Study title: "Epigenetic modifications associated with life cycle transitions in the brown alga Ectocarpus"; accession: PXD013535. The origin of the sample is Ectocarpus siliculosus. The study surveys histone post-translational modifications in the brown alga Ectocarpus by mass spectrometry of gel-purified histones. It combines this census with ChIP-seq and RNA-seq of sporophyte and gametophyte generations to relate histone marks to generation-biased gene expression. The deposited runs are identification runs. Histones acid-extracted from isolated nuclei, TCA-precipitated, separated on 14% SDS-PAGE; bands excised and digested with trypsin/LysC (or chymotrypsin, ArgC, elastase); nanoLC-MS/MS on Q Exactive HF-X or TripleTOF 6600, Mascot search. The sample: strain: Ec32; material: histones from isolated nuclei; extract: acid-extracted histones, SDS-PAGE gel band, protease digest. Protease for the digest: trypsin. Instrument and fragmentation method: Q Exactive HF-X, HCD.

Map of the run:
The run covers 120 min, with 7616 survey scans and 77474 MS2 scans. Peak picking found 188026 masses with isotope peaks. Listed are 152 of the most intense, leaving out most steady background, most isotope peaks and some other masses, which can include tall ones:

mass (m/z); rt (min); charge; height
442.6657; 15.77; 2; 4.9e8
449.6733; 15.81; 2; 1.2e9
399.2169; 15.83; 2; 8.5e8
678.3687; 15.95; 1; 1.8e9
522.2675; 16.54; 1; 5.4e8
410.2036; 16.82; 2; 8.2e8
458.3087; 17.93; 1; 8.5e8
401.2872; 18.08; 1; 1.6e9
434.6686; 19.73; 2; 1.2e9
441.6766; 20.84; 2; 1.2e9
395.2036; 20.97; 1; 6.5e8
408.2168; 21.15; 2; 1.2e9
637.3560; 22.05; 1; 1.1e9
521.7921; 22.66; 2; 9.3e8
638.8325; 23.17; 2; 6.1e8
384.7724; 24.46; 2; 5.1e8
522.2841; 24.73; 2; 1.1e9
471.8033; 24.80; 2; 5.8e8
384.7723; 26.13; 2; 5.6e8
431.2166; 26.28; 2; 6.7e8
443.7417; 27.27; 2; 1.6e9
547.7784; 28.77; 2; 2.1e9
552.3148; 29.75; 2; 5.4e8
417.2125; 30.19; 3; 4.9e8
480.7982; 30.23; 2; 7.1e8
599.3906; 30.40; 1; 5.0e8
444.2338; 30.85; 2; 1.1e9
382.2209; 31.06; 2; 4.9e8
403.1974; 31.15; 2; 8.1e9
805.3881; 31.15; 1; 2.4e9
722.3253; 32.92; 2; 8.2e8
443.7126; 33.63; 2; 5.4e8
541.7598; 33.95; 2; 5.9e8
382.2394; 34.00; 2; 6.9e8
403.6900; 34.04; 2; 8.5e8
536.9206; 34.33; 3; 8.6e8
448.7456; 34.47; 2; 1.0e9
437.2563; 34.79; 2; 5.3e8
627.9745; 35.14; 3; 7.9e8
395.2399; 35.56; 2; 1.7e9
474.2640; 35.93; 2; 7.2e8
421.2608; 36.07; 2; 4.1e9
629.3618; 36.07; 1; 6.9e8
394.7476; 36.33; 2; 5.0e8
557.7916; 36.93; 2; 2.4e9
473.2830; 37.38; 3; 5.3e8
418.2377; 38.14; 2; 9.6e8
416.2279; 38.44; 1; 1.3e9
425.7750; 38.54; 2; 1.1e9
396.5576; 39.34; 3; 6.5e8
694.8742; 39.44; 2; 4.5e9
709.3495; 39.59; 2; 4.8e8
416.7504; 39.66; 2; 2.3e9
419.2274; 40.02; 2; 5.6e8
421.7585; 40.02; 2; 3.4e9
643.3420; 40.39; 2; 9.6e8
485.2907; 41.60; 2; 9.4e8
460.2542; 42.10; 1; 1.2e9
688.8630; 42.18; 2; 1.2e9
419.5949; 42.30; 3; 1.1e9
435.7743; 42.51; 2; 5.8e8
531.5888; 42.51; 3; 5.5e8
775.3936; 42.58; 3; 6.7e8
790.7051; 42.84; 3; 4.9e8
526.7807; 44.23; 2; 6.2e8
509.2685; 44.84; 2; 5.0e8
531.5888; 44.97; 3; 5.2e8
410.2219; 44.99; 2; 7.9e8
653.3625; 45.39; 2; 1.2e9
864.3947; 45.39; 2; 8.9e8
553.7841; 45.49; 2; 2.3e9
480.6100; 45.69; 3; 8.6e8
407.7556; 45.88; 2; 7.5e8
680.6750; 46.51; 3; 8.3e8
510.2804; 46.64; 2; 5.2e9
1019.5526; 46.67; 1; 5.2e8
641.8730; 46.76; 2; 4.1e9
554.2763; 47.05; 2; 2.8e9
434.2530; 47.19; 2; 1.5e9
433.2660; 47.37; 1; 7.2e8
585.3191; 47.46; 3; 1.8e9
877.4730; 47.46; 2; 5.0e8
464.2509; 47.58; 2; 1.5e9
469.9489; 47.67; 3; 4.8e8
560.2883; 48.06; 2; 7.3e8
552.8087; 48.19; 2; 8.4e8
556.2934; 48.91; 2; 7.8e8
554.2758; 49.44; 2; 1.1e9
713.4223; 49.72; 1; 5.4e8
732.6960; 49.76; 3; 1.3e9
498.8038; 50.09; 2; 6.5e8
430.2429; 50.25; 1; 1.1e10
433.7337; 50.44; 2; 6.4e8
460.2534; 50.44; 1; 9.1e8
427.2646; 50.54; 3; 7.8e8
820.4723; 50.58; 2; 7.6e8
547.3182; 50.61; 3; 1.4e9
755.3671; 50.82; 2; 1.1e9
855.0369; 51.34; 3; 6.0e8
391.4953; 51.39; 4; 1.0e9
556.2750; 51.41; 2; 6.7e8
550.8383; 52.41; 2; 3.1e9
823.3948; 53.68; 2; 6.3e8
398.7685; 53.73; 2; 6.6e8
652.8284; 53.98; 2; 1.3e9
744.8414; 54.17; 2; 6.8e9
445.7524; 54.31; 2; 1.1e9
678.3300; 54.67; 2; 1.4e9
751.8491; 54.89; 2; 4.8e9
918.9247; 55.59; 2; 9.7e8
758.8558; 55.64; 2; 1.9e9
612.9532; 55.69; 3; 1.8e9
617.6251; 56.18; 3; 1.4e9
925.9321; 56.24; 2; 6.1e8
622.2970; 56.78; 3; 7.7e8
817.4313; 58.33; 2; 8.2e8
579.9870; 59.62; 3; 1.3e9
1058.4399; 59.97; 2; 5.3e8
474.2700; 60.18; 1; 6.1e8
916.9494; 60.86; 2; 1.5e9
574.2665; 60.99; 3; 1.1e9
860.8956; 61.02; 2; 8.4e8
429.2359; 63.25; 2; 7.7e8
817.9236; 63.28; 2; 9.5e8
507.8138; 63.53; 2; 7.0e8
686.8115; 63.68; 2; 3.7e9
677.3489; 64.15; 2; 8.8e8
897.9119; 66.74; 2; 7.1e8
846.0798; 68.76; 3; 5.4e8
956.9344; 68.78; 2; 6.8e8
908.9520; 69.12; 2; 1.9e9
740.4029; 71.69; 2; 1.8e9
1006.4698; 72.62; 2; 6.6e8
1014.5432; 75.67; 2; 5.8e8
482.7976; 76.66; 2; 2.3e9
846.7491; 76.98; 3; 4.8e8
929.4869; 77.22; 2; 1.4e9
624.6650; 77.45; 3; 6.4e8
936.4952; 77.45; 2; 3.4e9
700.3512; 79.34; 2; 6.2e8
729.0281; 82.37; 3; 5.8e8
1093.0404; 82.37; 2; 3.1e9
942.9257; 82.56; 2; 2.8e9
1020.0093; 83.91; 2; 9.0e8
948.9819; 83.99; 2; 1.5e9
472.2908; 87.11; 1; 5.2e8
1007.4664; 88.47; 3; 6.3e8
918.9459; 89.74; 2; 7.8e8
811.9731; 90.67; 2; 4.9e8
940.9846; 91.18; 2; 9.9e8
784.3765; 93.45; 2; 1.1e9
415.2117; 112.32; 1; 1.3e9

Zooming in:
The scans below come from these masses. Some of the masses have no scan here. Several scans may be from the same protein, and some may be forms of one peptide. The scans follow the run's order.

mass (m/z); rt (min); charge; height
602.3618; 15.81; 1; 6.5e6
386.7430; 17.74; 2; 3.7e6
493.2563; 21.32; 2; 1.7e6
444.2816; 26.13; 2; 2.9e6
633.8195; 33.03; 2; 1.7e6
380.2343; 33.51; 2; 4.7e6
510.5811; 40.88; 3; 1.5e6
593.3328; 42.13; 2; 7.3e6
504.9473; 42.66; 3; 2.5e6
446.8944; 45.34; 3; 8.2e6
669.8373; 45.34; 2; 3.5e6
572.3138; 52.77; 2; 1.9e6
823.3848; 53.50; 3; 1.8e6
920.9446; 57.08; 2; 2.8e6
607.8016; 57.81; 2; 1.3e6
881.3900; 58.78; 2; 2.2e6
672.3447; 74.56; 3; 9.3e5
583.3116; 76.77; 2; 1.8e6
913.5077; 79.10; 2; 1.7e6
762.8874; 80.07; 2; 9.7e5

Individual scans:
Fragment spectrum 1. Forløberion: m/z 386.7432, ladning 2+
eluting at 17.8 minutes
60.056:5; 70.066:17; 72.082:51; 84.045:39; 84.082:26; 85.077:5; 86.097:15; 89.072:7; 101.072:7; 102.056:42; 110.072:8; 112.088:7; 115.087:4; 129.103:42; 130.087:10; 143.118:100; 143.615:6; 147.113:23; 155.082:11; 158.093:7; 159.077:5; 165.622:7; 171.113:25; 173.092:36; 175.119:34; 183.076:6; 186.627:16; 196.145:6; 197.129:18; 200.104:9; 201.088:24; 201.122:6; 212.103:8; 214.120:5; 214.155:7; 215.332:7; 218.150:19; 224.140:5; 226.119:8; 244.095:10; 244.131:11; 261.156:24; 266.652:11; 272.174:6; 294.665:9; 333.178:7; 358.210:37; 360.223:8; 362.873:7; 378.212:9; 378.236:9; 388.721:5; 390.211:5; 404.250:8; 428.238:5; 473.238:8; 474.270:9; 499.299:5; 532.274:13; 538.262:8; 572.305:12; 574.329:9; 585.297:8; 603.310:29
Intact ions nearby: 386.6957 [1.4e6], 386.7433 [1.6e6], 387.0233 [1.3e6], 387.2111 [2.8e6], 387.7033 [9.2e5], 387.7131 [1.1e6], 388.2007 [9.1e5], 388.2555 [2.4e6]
Best candidate: not identified

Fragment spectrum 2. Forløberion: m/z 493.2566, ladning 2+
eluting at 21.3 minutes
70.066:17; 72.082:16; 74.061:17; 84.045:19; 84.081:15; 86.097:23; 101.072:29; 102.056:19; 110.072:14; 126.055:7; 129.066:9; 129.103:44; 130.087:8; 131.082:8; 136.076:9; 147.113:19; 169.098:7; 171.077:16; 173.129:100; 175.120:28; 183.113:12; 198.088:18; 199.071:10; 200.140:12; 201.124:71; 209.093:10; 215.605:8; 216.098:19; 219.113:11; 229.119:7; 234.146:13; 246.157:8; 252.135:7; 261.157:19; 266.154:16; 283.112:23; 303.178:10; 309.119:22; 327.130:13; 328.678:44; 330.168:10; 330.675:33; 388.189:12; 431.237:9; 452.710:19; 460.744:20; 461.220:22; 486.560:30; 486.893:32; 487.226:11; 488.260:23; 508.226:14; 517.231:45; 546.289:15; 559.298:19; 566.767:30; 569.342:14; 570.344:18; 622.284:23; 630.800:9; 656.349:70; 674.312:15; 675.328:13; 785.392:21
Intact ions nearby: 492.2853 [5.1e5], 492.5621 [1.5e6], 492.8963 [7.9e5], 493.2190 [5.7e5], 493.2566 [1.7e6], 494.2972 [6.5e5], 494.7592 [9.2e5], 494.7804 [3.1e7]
Best candidate: TVEPAGGAGAR (0.99)
Source protein: phenylalanine--tRNA ligase (Esi_0024_0158, D8LJA1)
Ions assigned: y1 at 175.120 | y2 at 246.157 | y3 at 303.178 | y5 at 431.237 | y6 at 488.260 | y7 at 559.298 | y8 at 656.349 | y8 2+ at 328.678 | y9 at 785.392 | b2 at 201.124 | b3 at 330.168 | b2-H2O at 183.113 | a1 at 74.061 | a2 at 173.129 | immonium P at 70.066 | immonium V at 72.082 | immonium E-H2O at 84.045 | immonium E at 102.056

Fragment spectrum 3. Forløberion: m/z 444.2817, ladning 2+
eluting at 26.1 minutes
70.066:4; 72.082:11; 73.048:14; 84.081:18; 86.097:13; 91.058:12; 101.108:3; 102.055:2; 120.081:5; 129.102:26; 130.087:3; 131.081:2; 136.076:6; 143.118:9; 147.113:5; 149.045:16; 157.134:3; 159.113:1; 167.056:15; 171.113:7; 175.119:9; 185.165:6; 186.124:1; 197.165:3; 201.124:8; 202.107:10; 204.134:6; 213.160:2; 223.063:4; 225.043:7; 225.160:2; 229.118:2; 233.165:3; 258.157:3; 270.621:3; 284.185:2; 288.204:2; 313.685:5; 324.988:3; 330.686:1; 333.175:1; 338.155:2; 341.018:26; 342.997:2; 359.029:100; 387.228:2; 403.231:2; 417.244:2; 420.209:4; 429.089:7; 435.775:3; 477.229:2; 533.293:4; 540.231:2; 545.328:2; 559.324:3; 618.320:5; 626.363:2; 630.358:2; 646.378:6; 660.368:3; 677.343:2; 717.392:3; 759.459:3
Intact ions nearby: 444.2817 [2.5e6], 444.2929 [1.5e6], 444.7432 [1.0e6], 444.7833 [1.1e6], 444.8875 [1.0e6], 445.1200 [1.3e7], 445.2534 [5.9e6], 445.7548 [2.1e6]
Best candidate: KLILSEGK (0.90)
Source protein: Violaxanthin de-epoxidase, chloroplast (VDE, D7FY70)
Ions assigned: y1 at 147.113 | y2 at 204.134 | y3 at 333.175 | y4 at 420.209 | y5 at 533.293 | y6 at 646.378 | y7 at 759.459 | y1-H2O at 129.102 | y1-NH3 at 130.087 | y2-H2O at 186.124 | b2-NH3 at 225.160 | a1 at 101.108 | immonium K-NH3 at 84.081 | immonium L/I at 86.097 | immonium E at 102.055

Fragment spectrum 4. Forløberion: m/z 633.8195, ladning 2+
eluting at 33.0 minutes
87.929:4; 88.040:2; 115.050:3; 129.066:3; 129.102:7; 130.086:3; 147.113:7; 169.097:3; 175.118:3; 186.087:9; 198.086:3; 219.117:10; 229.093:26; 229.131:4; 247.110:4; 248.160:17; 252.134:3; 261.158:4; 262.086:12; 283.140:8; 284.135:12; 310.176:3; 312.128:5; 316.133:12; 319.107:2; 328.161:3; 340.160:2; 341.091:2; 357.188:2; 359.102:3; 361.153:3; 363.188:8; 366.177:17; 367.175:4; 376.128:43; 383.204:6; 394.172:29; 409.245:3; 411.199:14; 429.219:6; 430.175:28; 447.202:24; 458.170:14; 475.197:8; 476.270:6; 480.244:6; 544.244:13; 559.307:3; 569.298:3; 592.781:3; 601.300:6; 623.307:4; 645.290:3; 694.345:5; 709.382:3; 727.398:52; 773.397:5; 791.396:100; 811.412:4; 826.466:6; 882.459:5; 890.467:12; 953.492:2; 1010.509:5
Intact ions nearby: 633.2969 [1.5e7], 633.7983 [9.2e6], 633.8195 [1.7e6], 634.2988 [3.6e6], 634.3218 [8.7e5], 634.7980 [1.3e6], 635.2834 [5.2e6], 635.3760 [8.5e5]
Best candidate: AGGAGAASTDVVYK (0.90)
Source protein: phenylalanine--tRNA ligase (Esi_0024_0158, D8LJA1)
Ions assigned: y1 at 147.113 | y2 at 310.176 | y3 at 409.245 | y7 at 811.412 | y8 at 882.459 | y9 at 953.492 | y10 at 1010.509 | b2 at 129.066 | b3 at 186.087 | y1-H2O at 129.102 | y1-NH3 at 130.086 | b6-H2O at 367.175 | immonium D at 88.040
Another precursor seems to contribute: GGNM[Oxidation]VPAM[Oxidation]IDTK, 2+, precursor 633.30. Ions: b2 at 115.050 | b3 at 229.093 | y2 at 248.160 | y3 at 363.188 | b4 at 376.128 | b5 at 475.197 | y4 at 476.270 | y5 at 623.307 | y6 at 694.345 | y7 at 791.396 | y8 at 890.467

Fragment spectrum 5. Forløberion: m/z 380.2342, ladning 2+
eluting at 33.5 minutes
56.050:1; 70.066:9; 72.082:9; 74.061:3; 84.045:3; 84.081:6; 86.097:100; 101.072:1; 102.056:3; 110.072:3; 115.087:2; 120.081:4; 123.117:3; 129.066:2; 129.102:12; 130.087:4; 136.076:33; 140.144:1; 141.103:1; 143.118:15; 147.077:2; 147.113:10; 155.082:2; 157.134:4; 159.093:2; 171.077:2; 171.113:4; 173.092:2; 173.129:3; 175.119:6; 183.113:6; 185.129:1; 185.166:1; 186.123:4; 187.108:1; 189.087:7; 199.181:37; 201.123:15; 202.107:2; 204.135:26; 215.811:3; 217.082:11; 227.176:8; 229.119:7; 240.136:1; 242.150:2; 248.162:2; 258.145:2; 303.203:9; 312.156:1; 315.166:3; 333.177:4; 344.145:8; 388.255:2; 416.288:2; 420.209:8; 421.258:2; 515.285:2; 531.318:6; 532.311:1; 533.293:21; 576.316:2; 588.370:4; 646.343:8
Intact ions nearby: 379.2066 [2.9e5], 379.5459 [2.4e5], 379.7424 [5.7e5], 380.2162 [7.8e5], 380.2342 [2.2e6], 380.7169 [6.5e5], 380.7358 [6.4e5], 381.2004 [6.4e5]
Relative to scan 3, the neutral mass is about 128.10 Da lighter. Recurring here: that scan's y1, y2, y3, y4 and y5.
Best candidate: LILSEGK (0.60) / LLLSEGK (0.25)
The I/L forms fit the peaks equally well.
Source protein: Violaxanthin de-epoxidase, chloroplast (VDE, D7FY70)
Ions assigned for the leading candidate: y1 at 147.113 | y2 at 204.135 | y3 at 333.177 | y4 at 420.209 | y5 at 533.293 | b2 at 227.176 | y1-H2O at 129.102 | y1-NH3 at 130.087 | y2-H2O at 186.123 | y2-NH3 at 187.108 | y3-H2O at 315.166 | y5-H2O at 515.285 | y5-H2O 2+ at 258.145 | a2 at 199.181 | int(LS-CO) at 173.129 | int(LS-H2O) at 183.113 | int(SE-CO) at 189.087 | int(LS) at 201.123 | int(SE) at 217.082 | immonium E-H2O at 84.045 | immonium K-NH3 at 84.081 | immonium L/I at 86.097 | immonium E at 102.056

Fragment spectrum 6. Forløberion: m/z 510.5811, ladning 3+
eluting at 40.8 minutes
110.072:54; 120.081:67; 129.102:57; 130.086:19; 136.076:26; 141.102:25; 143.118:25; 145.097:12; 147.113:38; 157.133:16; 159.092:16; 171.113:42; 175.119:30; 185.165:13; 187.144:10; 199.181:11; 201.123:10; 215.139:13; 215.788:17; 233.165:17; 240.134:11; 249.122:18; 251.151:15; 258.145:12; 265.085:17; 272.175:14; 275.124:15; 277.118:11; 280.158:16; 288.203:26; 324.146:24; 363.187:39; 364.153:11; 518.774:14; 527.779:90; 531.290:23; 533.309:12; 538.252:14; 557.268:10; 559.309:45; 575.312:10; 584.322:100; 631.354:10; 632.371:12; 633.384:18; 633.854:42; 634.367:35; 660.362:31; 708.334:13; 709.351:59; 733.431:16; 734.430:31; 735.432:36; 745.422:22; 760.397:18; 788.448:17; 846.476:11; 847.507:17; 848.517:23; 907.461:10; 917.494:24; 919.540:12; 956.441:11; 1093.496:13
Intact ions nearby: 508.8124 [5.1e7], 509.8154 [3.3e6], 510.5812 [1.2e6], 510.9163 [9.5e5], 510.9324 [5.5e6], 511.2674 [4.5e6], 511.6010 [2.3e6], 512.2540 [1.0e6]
Best candidate: unassigned

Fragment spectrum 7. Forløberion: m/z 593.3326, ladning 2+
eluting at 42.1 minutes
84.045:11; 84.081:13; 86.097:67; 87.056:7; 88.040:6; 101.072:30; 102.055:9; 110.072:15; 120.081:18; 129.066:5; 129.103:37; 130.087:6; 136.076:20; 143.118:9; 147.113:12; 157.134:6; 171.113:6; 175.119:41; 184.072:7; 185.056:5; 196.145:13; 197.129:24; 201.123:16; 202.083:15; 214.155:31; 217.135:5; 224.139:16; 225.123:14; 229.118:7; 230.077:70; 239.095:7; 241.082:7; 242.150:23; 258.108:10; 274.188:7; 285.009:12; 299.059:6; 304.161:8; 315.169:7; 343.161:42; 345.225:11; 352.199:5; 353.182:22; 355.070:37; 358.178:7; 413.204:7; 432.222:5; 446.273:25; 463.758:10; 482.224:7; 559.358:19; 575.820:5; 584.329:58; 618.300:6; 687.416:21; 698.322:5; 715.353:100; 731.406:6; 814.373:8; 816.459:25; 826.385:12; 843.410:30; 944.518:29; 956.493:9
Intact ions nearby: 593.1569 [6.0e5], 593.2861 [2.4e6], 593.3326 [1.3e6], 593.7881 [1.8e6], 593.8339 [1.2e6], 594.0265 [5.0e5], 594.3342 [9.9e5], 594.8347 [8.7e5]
Best candidate: QLQEQLTAVR (0.99)
Source protein: Violaxanthin de-epoxidase, chloroplast (VDE, D7FY70)
Ions assigned: y1 at 175.119 | y2 at 274.188 | y3 at 345.225 | y4 at 446.273 | y5 at 559.358 | y6 at 687.416 | y7 at 816.459 | y8 at 944.518 | b2 at 242.150 | y8-H2O 2+ at 463.758 | b2-H2O at 224.139 | b2-NH3 at 225.123 | b3-H2O at 352.199 | b3-NH3 at 353.182 | b4-NH3 at 482.224 | a1 at 101.072 | a2 at 214.155 | prec-H2O 2+ at 584.329 | int(AV-CO) at 143.118 | int(AV) at 171.113 | int(QE) at 258.108 | immonium E-H2O at 84.045 | immonium L/I at 86.097 | immonium E at 102.055

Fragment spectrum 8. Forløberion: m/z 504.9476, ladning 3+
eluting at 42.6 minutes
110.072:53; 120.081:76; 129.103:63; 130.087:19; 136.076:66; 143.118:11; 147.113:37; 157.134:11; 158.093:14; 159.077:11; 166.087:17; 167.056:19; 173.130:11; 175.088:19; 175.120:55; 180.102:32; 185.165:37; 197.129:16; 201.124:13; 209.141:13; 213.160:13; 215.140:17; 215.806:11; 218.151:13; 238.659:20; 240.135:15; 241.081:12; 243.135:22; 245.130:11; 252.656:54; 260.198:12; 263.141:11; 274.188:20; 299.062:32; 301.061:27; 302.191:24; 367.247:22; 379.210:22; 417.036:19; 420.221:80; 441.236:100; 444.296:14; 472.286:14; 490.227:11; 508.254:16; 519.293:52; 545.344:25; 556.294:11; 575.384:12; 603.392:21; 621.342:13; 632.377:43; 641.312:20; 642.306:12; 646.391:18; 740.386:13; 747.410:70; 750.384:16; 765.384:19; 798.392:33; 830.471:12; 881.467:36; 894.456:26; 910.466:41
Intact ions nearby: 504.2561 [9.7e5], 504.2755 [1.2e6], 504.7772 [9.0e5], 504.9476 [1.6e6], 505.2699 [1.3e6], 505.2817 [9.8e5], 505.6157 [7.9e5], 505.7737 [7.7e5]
Best candidate: RPLHVYDLVSTGR (0.99)
Source protein: CS domain-containing protein (Esi_0147_0066, D7FKR8)
Ions assigned: y1 at 175.120 | y4 at 420.221 | y5 at 519.293 | y6 at 632.377 | y8 at 910.466 | b3 at 367.247 | b4 2+ at 252.656 | b5 2+ at 302.191 | b7 at 881.467 | b7 2+ at 441.236 | y1-NH3 at 158.093 | y11-H2O 2+ at 621.342 | int(TG) at 159.077 | int(LV-CO) at 185.165 | int(LV) at 213.160 | int(VY) at 263.141 | immonium H at 110.072 | immonium Y at 136.076

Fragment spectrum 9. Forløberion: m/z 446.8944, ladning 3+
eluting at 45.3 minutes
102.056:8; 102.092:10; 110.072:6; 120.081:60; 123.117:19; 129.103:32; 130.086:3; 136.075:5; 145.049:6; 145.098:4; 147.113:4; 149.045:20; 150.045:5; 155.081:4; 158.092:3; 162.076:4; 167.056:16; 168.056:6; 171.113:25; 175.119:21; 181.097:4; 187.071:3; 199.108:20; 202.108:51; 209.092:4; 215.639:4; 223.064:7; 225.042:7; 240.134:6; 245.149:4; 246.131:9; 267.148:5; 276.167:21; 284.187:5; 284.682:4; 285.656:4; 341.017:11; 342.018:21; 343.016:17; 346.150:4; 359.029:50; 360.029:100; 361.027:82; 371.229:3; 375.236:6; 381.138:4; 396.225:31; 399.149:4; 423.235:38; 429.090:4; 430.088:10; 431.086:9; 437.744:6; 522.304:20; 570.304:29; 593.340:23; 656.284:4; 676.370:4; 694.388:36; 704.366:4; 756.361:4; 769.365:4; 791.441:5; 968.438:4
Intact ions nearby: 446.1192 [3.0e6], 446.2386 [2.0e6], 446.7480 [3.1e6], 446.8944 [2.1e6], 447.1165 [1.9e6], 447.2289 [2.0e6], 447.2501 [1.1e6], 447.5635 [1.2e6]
Best candidate: IKEPDGEFFTR (0.99)
Source protein: Violaxanthin de-epoxidase, chloroplast (VDE, D7FY70)
Ions assigned: y1 at 175.119 | y2 at 276.167 | y3 at 423.235 | y4 at 570.304 | y4 2+ at 285.656 | y6 at 756.361 | y8 at 968.438 | b3 at 371.229 | b7 at 769.365 | y1-NH3 at 158.092 | immonium E at 102.056 | immonium F at 120.081
Another precursor seems to contribute: TPTAFSLR, 2+, precursor 446.75. Ions: b2 at 199.108 | y3 at 375.236 | y4 at 522.304 | y5 at 593.340 | y6 at 694.388 | y7 at 791.441

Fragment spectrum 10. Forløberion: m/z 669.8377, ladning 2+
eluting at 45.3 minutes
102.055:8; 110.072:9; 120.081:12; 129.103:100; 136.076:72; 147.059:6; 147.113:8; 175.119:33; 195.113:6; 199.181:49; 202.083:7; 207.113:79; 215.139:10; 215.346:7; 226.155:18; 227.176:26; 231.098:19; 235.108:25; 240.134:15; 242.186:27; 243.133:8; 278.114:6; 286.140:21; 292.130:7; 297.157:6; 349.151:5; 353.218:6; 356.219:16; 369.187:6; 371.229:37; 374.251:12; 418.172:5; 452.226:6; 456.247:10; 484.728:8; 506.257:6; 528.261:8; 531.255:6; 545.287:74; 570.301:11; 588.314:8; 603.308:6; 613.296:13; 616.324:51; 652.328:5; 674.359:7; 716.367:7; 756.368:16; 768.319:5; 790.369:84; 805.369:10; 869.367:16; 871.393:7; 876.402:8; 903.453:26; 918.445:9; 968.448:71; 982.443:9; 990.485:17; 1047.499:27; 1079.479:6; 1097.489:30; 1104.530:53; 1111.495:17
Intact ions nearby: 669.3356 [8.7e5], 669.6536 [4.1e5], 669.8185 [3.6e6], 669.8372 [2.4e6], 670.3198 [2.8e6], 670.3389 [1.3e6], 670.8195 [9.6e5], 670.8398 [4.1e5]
The same neutral mass as scan 9, at another charge and at about the same time. Recurring here: scan 9's b3, y1, y4, y6 and y8.
Best candidate: IKEPDGEFFTR (0.99)
Source protein: Violaxanthin de-epoxidase, chloroplast (VDE, D7FY70)
Ions assigned: y1 at 175.119 | y4 at 570.301 | y6 at 756.368 | y7 at 871.393 | y8 at 968.448 | y8 2+ at 484.728 | y9 at 1097.489 | y10 2+ at 613.296 | b2 at 242.186 | b3 at 371.229 | y9-H2O at 1079.479 | b3-H2O at 353.218 | immonium E at 102.055 | immonium F at 120.081

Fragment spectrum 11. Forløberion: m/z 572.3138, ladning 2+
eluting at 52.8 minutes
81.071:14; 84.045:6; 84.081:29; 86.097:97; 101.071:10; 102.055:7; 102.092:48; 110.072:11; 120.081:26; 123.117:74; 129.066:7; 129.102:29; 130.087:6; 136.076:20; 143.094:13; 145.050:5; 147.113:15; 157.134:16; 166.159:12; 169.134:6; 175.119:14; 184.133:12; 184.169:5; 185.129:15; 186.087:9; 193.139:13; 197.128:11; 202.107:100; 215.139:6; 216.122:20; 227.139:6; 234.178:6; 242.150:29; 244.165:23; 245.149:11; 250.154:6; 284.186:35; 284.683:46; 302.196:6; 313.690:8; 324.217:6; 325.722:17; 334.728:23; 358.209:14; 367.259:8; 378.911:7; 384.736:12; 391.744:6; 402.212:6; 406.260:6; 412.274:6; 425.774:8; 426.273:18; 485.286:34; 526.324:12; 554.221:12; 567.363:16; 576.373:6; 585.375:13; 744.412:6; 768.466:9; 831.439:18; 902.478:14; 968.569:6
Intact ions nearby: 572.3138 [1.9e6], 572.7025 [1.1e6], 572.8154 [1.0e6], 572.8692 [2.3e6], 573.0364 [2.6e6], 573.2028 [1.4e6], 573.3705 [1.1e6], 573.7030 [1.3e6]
Best candidate: GALASC[Carbamidomethyl]LLNPK (0.99)
Source protein: Violaxanthin de-epoxidase, chloroplast (VDE, D7FY70)
Ions assigned: y1 at 147.113 | y2 at 244.165 | y3 at 358.209 | y6 at 744.412 | y7 at 831.439 | y8 at 902.478 | b2 at 129.066 | b3 at 242.150 | y1-H2O at 129.102 | y1-NH3 at 130.087 | y2-NH3 at 227.139 | a2 at 101.071 | immonium K-NH3 at 84.081 | immonium L/I at 86.097

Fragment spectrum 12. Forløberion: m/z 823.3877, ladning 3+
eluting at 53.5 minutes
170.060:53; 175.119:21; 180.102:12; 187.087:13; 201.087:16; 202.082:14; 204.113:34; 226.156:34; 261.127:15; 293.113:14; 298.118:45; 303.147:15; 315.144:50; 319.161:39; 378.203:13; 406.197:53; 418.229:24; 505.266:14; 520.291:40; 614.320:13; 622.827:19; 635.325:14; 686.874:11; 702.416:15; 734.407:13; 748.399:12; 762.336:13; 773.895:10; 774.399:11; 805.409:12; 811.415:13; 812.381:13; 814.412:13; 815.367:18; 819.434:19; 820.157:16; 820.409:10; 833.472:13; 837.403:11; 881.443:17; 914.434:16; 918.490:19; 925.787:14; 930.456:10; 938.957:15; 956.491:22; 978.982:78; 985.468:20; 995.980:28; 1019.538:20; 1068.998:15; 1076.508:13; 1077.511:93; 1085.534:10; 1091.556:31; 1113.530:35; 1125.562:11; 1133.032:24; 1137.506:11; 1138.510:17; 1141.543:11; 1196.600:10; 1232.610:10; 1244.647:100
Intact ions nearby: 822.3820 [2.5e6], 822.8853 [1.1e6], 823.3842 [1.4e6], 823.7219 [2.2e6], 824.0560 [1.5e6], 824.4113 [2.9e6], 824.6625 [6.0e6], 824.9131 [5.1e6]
Best candidate: WQYNDNTC[Propionamide]KPQTSETAELLR (0.90)
Source protein: Violaxanthin de-epoxidase, chloroplast (VDE, D7FY70)
Ions assigned: y1 at 175.119 | y6 at 702.416 | y8 at 918.490 | y9 at 1019.538 | y11 at 1244.647 | y11 2+ at 622.827 | y12 2+ at 686.874 | y13 2+ at 773.895 | y15 2+ at 881.443 | y16 2+ at 938.957 | y17 2+ at 995.980 | y18 2+ at 1077.511 | y19 2+ at 1141.543 | b2 at 315.144 | y11-NH3 2+ at 614.320 | y18-NH3 2+ at 1068.998 | y19-NH3 2+ at 1133.032 | b2-NH3 at 298.118 | b19-H2O 2+ at 1138.510 | y13 2+ iso1 at 774.399

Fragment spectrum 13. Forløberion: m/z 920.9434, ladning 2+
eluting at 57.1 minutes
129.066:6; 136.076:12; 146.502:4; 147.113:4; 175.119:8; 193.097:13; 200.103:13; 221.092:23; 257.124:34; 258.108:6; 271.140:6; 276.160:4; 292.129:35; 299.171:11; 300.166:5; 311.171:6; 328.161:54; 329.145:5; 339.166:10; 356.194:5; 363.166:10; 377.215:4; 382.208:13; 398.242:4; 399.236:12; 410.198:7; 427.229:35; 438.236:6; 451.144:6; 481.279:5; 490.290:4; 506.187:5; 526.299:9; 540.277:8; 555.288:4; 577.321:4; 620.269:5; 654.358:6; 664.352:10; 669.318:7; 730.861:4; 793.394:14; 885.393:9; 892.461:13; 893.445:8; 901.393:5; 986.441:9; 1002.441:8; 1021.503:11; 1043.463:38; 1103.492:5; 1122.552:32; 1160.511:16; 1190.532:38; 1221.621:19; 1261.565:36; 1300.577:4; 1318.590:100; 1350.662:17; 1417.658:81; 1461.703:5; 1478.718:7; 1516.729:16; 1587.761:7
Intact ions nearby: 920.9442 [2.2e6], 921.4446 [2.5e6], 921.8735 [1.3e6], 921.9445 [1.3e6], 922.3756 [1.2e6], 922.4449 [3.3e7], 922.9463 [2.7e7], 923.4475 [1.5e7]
Best candidate: GYAAQEVTEVESSTLEK (0.99)
Source protein: Violaxanthin de-epoxidase, chloroplast (VDE, D7FY70)
Ions assigned: y1 at 147.113 | y4 at 490.290 | y5 at 577.321 | y6 at 664.352 | y7 at 793.394 | y8 at 892.461 | y9 at 1021.503 | y10 at 1122.552 | y11 at 1221.621 | y12 at 1350.662 | y13 at 1478.718 | b2 at 221.092 | b3 at 292.129 | b4 at 363.166 | b6 at 620.269 | y13-NH3 at 1461.703 | y13-H2O 2+ at 730.861 | b11-NH3 at 1160.511 | a2 at 193.097 | int(AAQ) at 271.140 | int(AQE) at 329.145 | immonium Y at 136.076

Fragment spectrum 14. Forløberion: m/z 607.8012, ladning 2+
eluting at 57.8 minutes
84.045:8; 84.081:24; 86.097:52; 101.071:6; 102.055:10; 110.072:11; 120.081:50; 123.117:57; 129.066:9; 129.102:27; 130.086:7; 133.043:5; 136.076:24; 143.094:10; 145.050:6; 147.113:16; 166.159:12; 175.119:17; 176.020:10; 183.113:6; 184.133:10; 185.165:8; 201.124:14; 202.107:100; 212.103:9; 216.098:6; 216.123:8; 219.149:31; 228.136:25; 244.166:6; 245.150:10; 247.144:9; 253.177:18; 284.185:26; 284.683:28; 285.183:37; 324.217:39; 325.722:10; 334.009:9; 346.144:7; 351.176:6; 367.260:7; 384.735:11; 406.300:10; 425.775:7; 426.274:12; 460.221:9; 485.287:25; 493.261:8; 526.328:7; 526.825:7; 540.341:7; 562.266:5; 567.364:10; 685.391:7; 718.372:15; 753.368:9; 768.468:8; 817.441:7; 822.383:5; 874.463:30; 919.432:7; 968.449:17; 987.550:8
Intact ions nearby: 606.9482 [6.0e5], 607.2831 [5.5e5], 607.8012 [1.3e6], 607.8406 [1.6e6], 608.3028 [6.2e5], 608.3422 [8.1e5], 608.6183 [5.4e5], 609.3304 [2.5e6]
Best candidate: FVSQSAWFSR (0.90)
Source protein: Light-independent protochlorophyllide reductase subunit B (chlB, D1J784)
Ions assigned: y1 at 175.119 | y6 at 753.368 | y8 at 968.449 | b2 at 247.144 | a2 at 219.149 | immonium Q-NH3 at 84.045 | immonium Q at 101.071 | immonium F at 120.081
Another precursor seems to contribute: AGVIGVSEDVIR, 2+, precursor 607.84. Ions: b2 at 129.066 | b3 at 228.136 | y6 at 718.372 | y7 at 817.441 | y8 at 874.463 | y9 at 987.550

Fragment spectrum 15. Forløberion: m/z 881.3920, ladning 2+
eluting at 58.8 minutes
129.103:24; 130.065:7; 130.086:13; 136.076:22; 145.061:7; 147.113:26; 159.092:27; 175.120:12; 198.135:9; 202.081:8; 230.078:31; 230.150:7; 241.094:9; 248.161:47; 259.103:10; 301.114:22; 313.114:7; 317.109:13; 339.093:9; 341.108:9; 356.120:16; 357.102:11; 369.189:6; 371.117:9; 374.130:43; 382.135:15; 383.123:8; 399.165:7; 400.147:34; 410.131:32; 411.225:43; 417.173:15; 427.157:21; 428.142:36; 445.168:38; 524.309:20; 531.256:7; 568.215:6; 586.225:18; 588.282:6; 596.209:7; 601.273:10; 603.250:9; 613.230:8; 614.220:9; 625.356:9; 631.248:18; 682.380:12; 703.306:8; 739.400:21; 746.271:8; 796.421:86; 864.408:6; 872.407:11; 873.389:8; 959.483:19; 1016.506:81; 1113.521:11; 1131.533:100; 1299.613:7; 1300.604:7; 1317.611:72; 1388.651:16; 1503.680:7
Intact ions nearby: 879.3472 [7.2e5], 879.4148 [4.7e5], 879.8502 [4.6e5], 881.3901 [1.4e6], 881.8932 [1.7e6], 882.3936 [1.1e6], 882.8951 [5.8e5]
Best candidate: GSNDAWDGYGGGTLYTK (0.99)
Source protein: Violaxanthin de-epoxidase, chloroplast (VDE, D7FY70)
Ions assigned: y1 at 147.113 | y2 at 248.161 | y3 at 411.225 | y4 at 524.309 | y5 at 625.356 | y6 at 682.380 | y7 at 739.400 | y8 at 796.421 | y9 at 959.483 | y10 at 1016.506 | y11 at 1131.533 | y12 at 1317.611 | y13 at 1388.651 | y14 at 1503.680 | b2 at 145.061 | b3 at 259.103 | b4 at 374.130 | b5 at 445.168 | b6 at 631.248 | b7 at 746.271 | y1-H2O at 129.103 | y1-NH3 at 130.086 | y2-H2O at 230.150 | y11-H2O at 1113.521 | y12-H2O at 1299.613 | b3-H2O at 241.094 | b4-H2O at 356.120 | b4-NH3 at 357.102 | b5-H2O at 427.157 | b5-NH3 at 428.142 | b6-NH3 at 614.220 | a5 at 417.173 | a6 at 603.250 | int(SN) at 202.081 | int(ND) at 230.078 | int(NDA) at 301.114 | int(SND) at 317.109 | immonium Y at 136.076 | immonium W at 159.092

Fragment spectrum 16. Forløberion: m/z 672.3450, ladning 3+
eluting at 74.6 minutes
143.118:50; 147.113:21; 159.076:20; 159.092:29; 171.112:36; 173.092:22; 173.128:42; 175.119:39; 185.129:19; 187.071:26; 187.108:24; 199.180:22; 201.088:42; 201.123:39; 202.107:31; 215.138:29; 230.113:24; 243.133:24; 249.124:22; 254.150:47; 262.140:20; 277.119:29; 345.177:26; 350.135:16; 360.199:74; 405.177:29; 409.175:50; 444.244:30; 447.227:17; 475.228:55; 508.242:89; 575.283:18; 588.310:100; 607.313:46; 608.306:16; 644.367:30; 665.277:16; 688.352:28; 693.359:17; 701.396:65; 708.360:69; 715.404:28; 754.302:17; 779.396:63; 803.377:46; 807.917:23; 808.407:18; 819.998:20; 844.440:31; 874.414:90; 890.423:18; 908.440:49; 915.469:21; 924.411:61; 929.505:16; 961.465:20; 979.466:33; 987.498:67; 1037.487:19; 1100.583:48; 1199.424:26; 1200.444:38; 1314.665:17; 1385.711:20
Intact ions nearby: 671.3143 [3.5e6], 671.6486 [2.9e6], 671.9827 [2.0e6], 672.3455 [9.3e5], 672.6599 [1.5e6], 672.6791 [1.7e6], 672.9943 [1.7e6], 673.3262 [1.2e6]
Best candidate: ASIETQADVLLADVNHYR (0.99)
Source protein: Light-independent protochlorophyllide reductase subunit B (chlB, D1J784)
Ions assigned: y1 at 175.119 | y5 at 688.352 | y6 at 803.377 | y7 at 874.414 | y8 at 987.498 | y9 at 1100.583 | y11 at 1314.665 | y12 at 1385.711 | y12 2+ at 693.359 | y14 2+ at 807.917 | b2 at 159.076 | b3-H2O at 254.150
Another precursor seems to contribute: AVFEQYGEIAEATVVM[Oxidation]DK, 3+, precursor 672.66. Ions: y1 at 147.113 | b2 at 171.112 | y2 at 262.140 | y3 at 409.175 | y4 at 508.242 | b5 at 575.283 | y5 at 607.313 | y6 at 708.360 | y7 at 779.396 | y8 at 908.440 | b8 at 924.411 | b9 at 1037.487

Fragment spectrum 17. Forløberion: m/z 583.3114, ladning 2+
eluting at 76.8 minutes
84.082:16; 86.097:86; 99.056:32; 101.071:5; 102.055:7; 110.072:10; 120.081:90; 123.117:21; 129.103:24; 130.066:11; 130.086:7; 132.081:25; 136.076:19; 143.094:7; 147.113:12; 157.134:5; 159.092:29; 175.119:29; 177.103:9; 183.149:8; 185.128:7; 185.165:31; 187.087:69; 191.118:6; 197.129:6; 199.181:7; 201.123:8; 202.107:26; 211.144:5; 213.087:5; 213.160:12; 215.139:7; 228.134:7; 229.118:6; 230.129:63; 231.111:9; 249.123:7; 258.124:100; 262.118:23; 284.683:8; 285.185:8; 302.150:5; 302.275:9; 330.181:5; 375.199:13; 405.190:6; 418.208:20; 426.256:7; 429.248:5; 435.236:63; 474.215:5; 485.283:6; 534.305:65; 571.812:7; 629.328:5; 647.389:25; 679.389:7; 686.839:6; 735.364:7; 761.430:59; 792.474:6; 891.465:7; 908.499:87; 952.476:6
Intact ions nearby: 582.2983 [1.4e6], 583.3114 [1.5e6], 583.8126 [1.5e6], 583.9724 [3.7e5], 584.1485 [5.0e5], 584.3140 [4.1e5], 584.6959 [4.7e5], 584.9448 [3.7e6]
Best candidate: AWFNIVPYR (0.99)
Source protein: Light-independent protochlorophyllide reductase subunit B (chlB, D1J784)
Ions assigned: y1 at 175.119 | y3 at 435.236 | y4 at 534.305 | y5 at 647.389 | y6 at 761.430 | y7 at 908.499 | b2 at 258.124 | b3 at 405.190 | y3-NH3 at 418.208 | y7-NH3 at 891.465 | a2 at 230.129 | int(IV-CO) at 185.165 | int(VP) at 197.129 | int(IV) at 213.160 | int(NI) at 228.134 | int(FN) at 262.118 | immonium L/I at 86.097 | immonium F at 120.081 | immonium Y at 136.076 | immonium W at 159.092

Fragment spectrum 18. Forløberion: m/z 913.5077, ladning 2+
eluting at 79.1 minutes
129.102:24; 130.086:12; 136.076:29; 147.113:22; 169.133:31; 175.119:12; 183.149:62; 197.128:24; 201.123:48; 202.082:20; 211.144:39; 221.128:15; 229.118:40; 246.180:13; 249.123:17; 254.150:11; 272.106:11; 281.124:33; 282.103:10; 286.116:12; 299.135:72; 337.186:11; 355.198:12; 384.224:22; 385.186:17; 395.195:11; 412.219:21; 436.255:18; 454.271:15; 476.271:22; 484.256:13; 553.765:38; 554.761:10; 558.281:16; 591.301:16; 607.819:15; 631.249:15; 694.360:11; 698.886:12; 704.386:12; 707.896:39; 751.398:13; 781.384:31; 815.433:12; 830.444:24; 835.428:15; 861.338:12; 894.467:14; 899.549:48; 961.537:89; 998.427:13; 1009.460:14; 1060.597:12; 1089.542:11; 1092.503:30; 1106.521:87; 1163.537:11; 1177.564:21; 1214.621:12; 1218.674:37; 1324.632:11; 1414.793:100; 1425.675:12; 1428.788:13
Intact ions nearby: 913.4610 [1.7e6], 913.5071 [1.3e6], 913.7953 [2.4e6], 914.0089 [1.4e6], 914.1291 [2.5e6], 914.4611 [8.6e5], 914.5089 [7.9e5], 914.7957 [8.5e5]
Best candidate: NSPIPVGTVPIYQALEK (0.99)
Source protein: ThiC-associated domain-containing protein (Esi_0223_0032, D7FRY4)
Ions assigned: y1 at 147.113 | y6 at 751.398 | y8 at 961.537 | y9 at 1060.597 | y11 at 1218.674 | y13 at 1414.793 | y13 2+ at 707.896 | b2 at 202.082 | b3 at 299.135 | b4 at 412.219 | y1-H2O at 129.102 | y1-NH3 at 130.086 | b3-H2O at 281.124 | b4-NH3 at 395.195 | a4 at 384.224 | int(PVG) at 254.150 | int(PVGT) at 355.198 | immonium Y at 136.076

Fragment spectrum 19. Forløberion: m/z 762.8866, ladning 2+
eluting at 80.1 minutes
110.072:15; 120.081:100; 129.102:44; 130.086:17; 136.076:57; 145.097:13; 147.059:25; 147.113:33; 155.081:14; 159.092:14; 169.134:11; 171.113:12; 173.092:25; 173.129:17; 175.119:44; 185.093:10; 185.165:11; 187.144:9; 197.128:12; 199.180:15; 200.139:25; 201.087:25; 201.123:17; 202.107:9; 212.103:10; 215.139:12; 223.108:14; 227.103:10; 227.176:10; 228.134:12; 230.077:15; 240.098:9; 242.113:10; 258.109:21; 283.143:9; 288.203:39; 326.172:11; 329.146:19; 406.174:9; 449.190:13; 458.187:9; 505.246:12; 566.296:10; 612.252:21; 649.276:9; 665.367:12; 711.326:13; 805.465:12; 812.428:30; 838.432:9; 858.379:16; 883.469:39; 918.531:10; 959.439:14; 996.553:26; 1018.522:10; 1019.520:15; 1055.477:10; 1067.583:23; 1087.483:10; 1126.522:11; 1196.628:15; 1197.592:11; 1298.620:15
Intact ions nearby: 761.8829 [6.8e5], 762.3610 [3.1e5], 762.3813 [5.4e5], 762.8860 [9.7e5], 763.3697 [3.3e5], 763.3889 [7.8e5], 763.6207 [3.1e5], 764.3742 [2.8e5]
Best candidate: AEQEALAFVYDLR (0.99)
Source protein: Aspartyl/asparaginy/proline hydroxylase domain-containing protein (Esi_0287_0011, D7FV35)
Ions assigned: y1 at 175.119 | y2 at 288.203 | y4 at 566.296 | y5 at 665.367 | y6 at 812.428 | y7 at 883.469 | y8 at 996.553 | y9 at 1067.583 | y10 at 1196.628 | b2 at 201.087 | b3 at 329.146 | b4 at 458.187 | a2 at 173.092 | int(EQ-H2O) at 240.098 | int(EQ) at 258.109 | immonium F at 120.081 | immonium Y at 136.076

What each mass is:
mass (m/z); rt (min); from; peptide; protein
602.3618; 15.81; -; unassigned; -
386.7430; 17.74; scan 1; unassigned; -
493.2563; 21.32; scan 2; TVEPAGGAGAR; phenylalanine--tRNA ligase (D8LJA1)
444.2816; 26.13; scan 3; KLILSEGK; VDE
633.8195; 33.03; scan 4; AGGAGAASTDVVYK; phenylalanine--tRNA ligase (D8LJA1)
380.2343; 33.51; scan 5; LILSEGK (I or L uncertain); VDE
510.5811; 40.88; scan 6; unassigned; -
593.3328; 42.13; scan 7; QLQEQLTAVR; VDE
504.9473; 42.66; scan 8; RPLHVYDLVSTGR; CS domain-containing protein (D7FKR8)
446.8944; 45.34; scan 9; IKEPDGEFFTR; VDE
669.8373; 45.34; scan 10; IKEPDGEFFTR; VDE
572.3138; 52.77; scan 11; GALASC[Carbamidomethyl]LLNPK; VDE
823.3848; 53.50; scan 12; WQYNDNTC[Propionamide]KPQTSETAELLR; VDE
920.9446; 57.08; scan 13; GYAAQEVTEVESSTLEK; VDE
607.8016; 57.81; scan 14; FVSQSAWFSR; chlB
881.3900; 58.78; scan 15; GSNDAWDGYGGGTLYTK; VDE
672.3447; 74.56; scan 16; ASIETQADVLLADVNHYR; chlB
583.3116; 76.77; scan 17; AWFNIVPYR; chlB
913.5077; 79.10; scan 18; NSPIPVGTVPIYQALEK; ThiC-associated domain-containing protein (D7FRY4)
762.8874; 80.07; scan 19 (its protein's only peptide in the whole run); AEQEALAFVYDLR; Aspartyl/asparaginy/proline hydroxylase domain-containing protein (D7FV35) (rests on one peptide)

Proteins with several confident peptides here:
- Scans 2 and 4: 2 peptides of phenylalanine--tRNA ligase (Esi_0024_0158, D8LJA1). These scans cover residues 55-68 and 102-112 of its 638 residues.
- Scans 3, 5, 7, 9, 10, 11, 12, 13 and 15: 8 peptides of Violaxanthin de-epoxidase, chloroplast (VDE, D7FY70). These scans cover residues 70-80, 193-203, 250-266, 292-311 and 317-351 of its 408 residues.
- Scans 14, 16 and 17: 3 peptides of Light-independent protochlorophyllide reductase subunit B (chlB, D1J784). These scans cover residues 123-140, 227-235 and 294-303 of its 522 residues.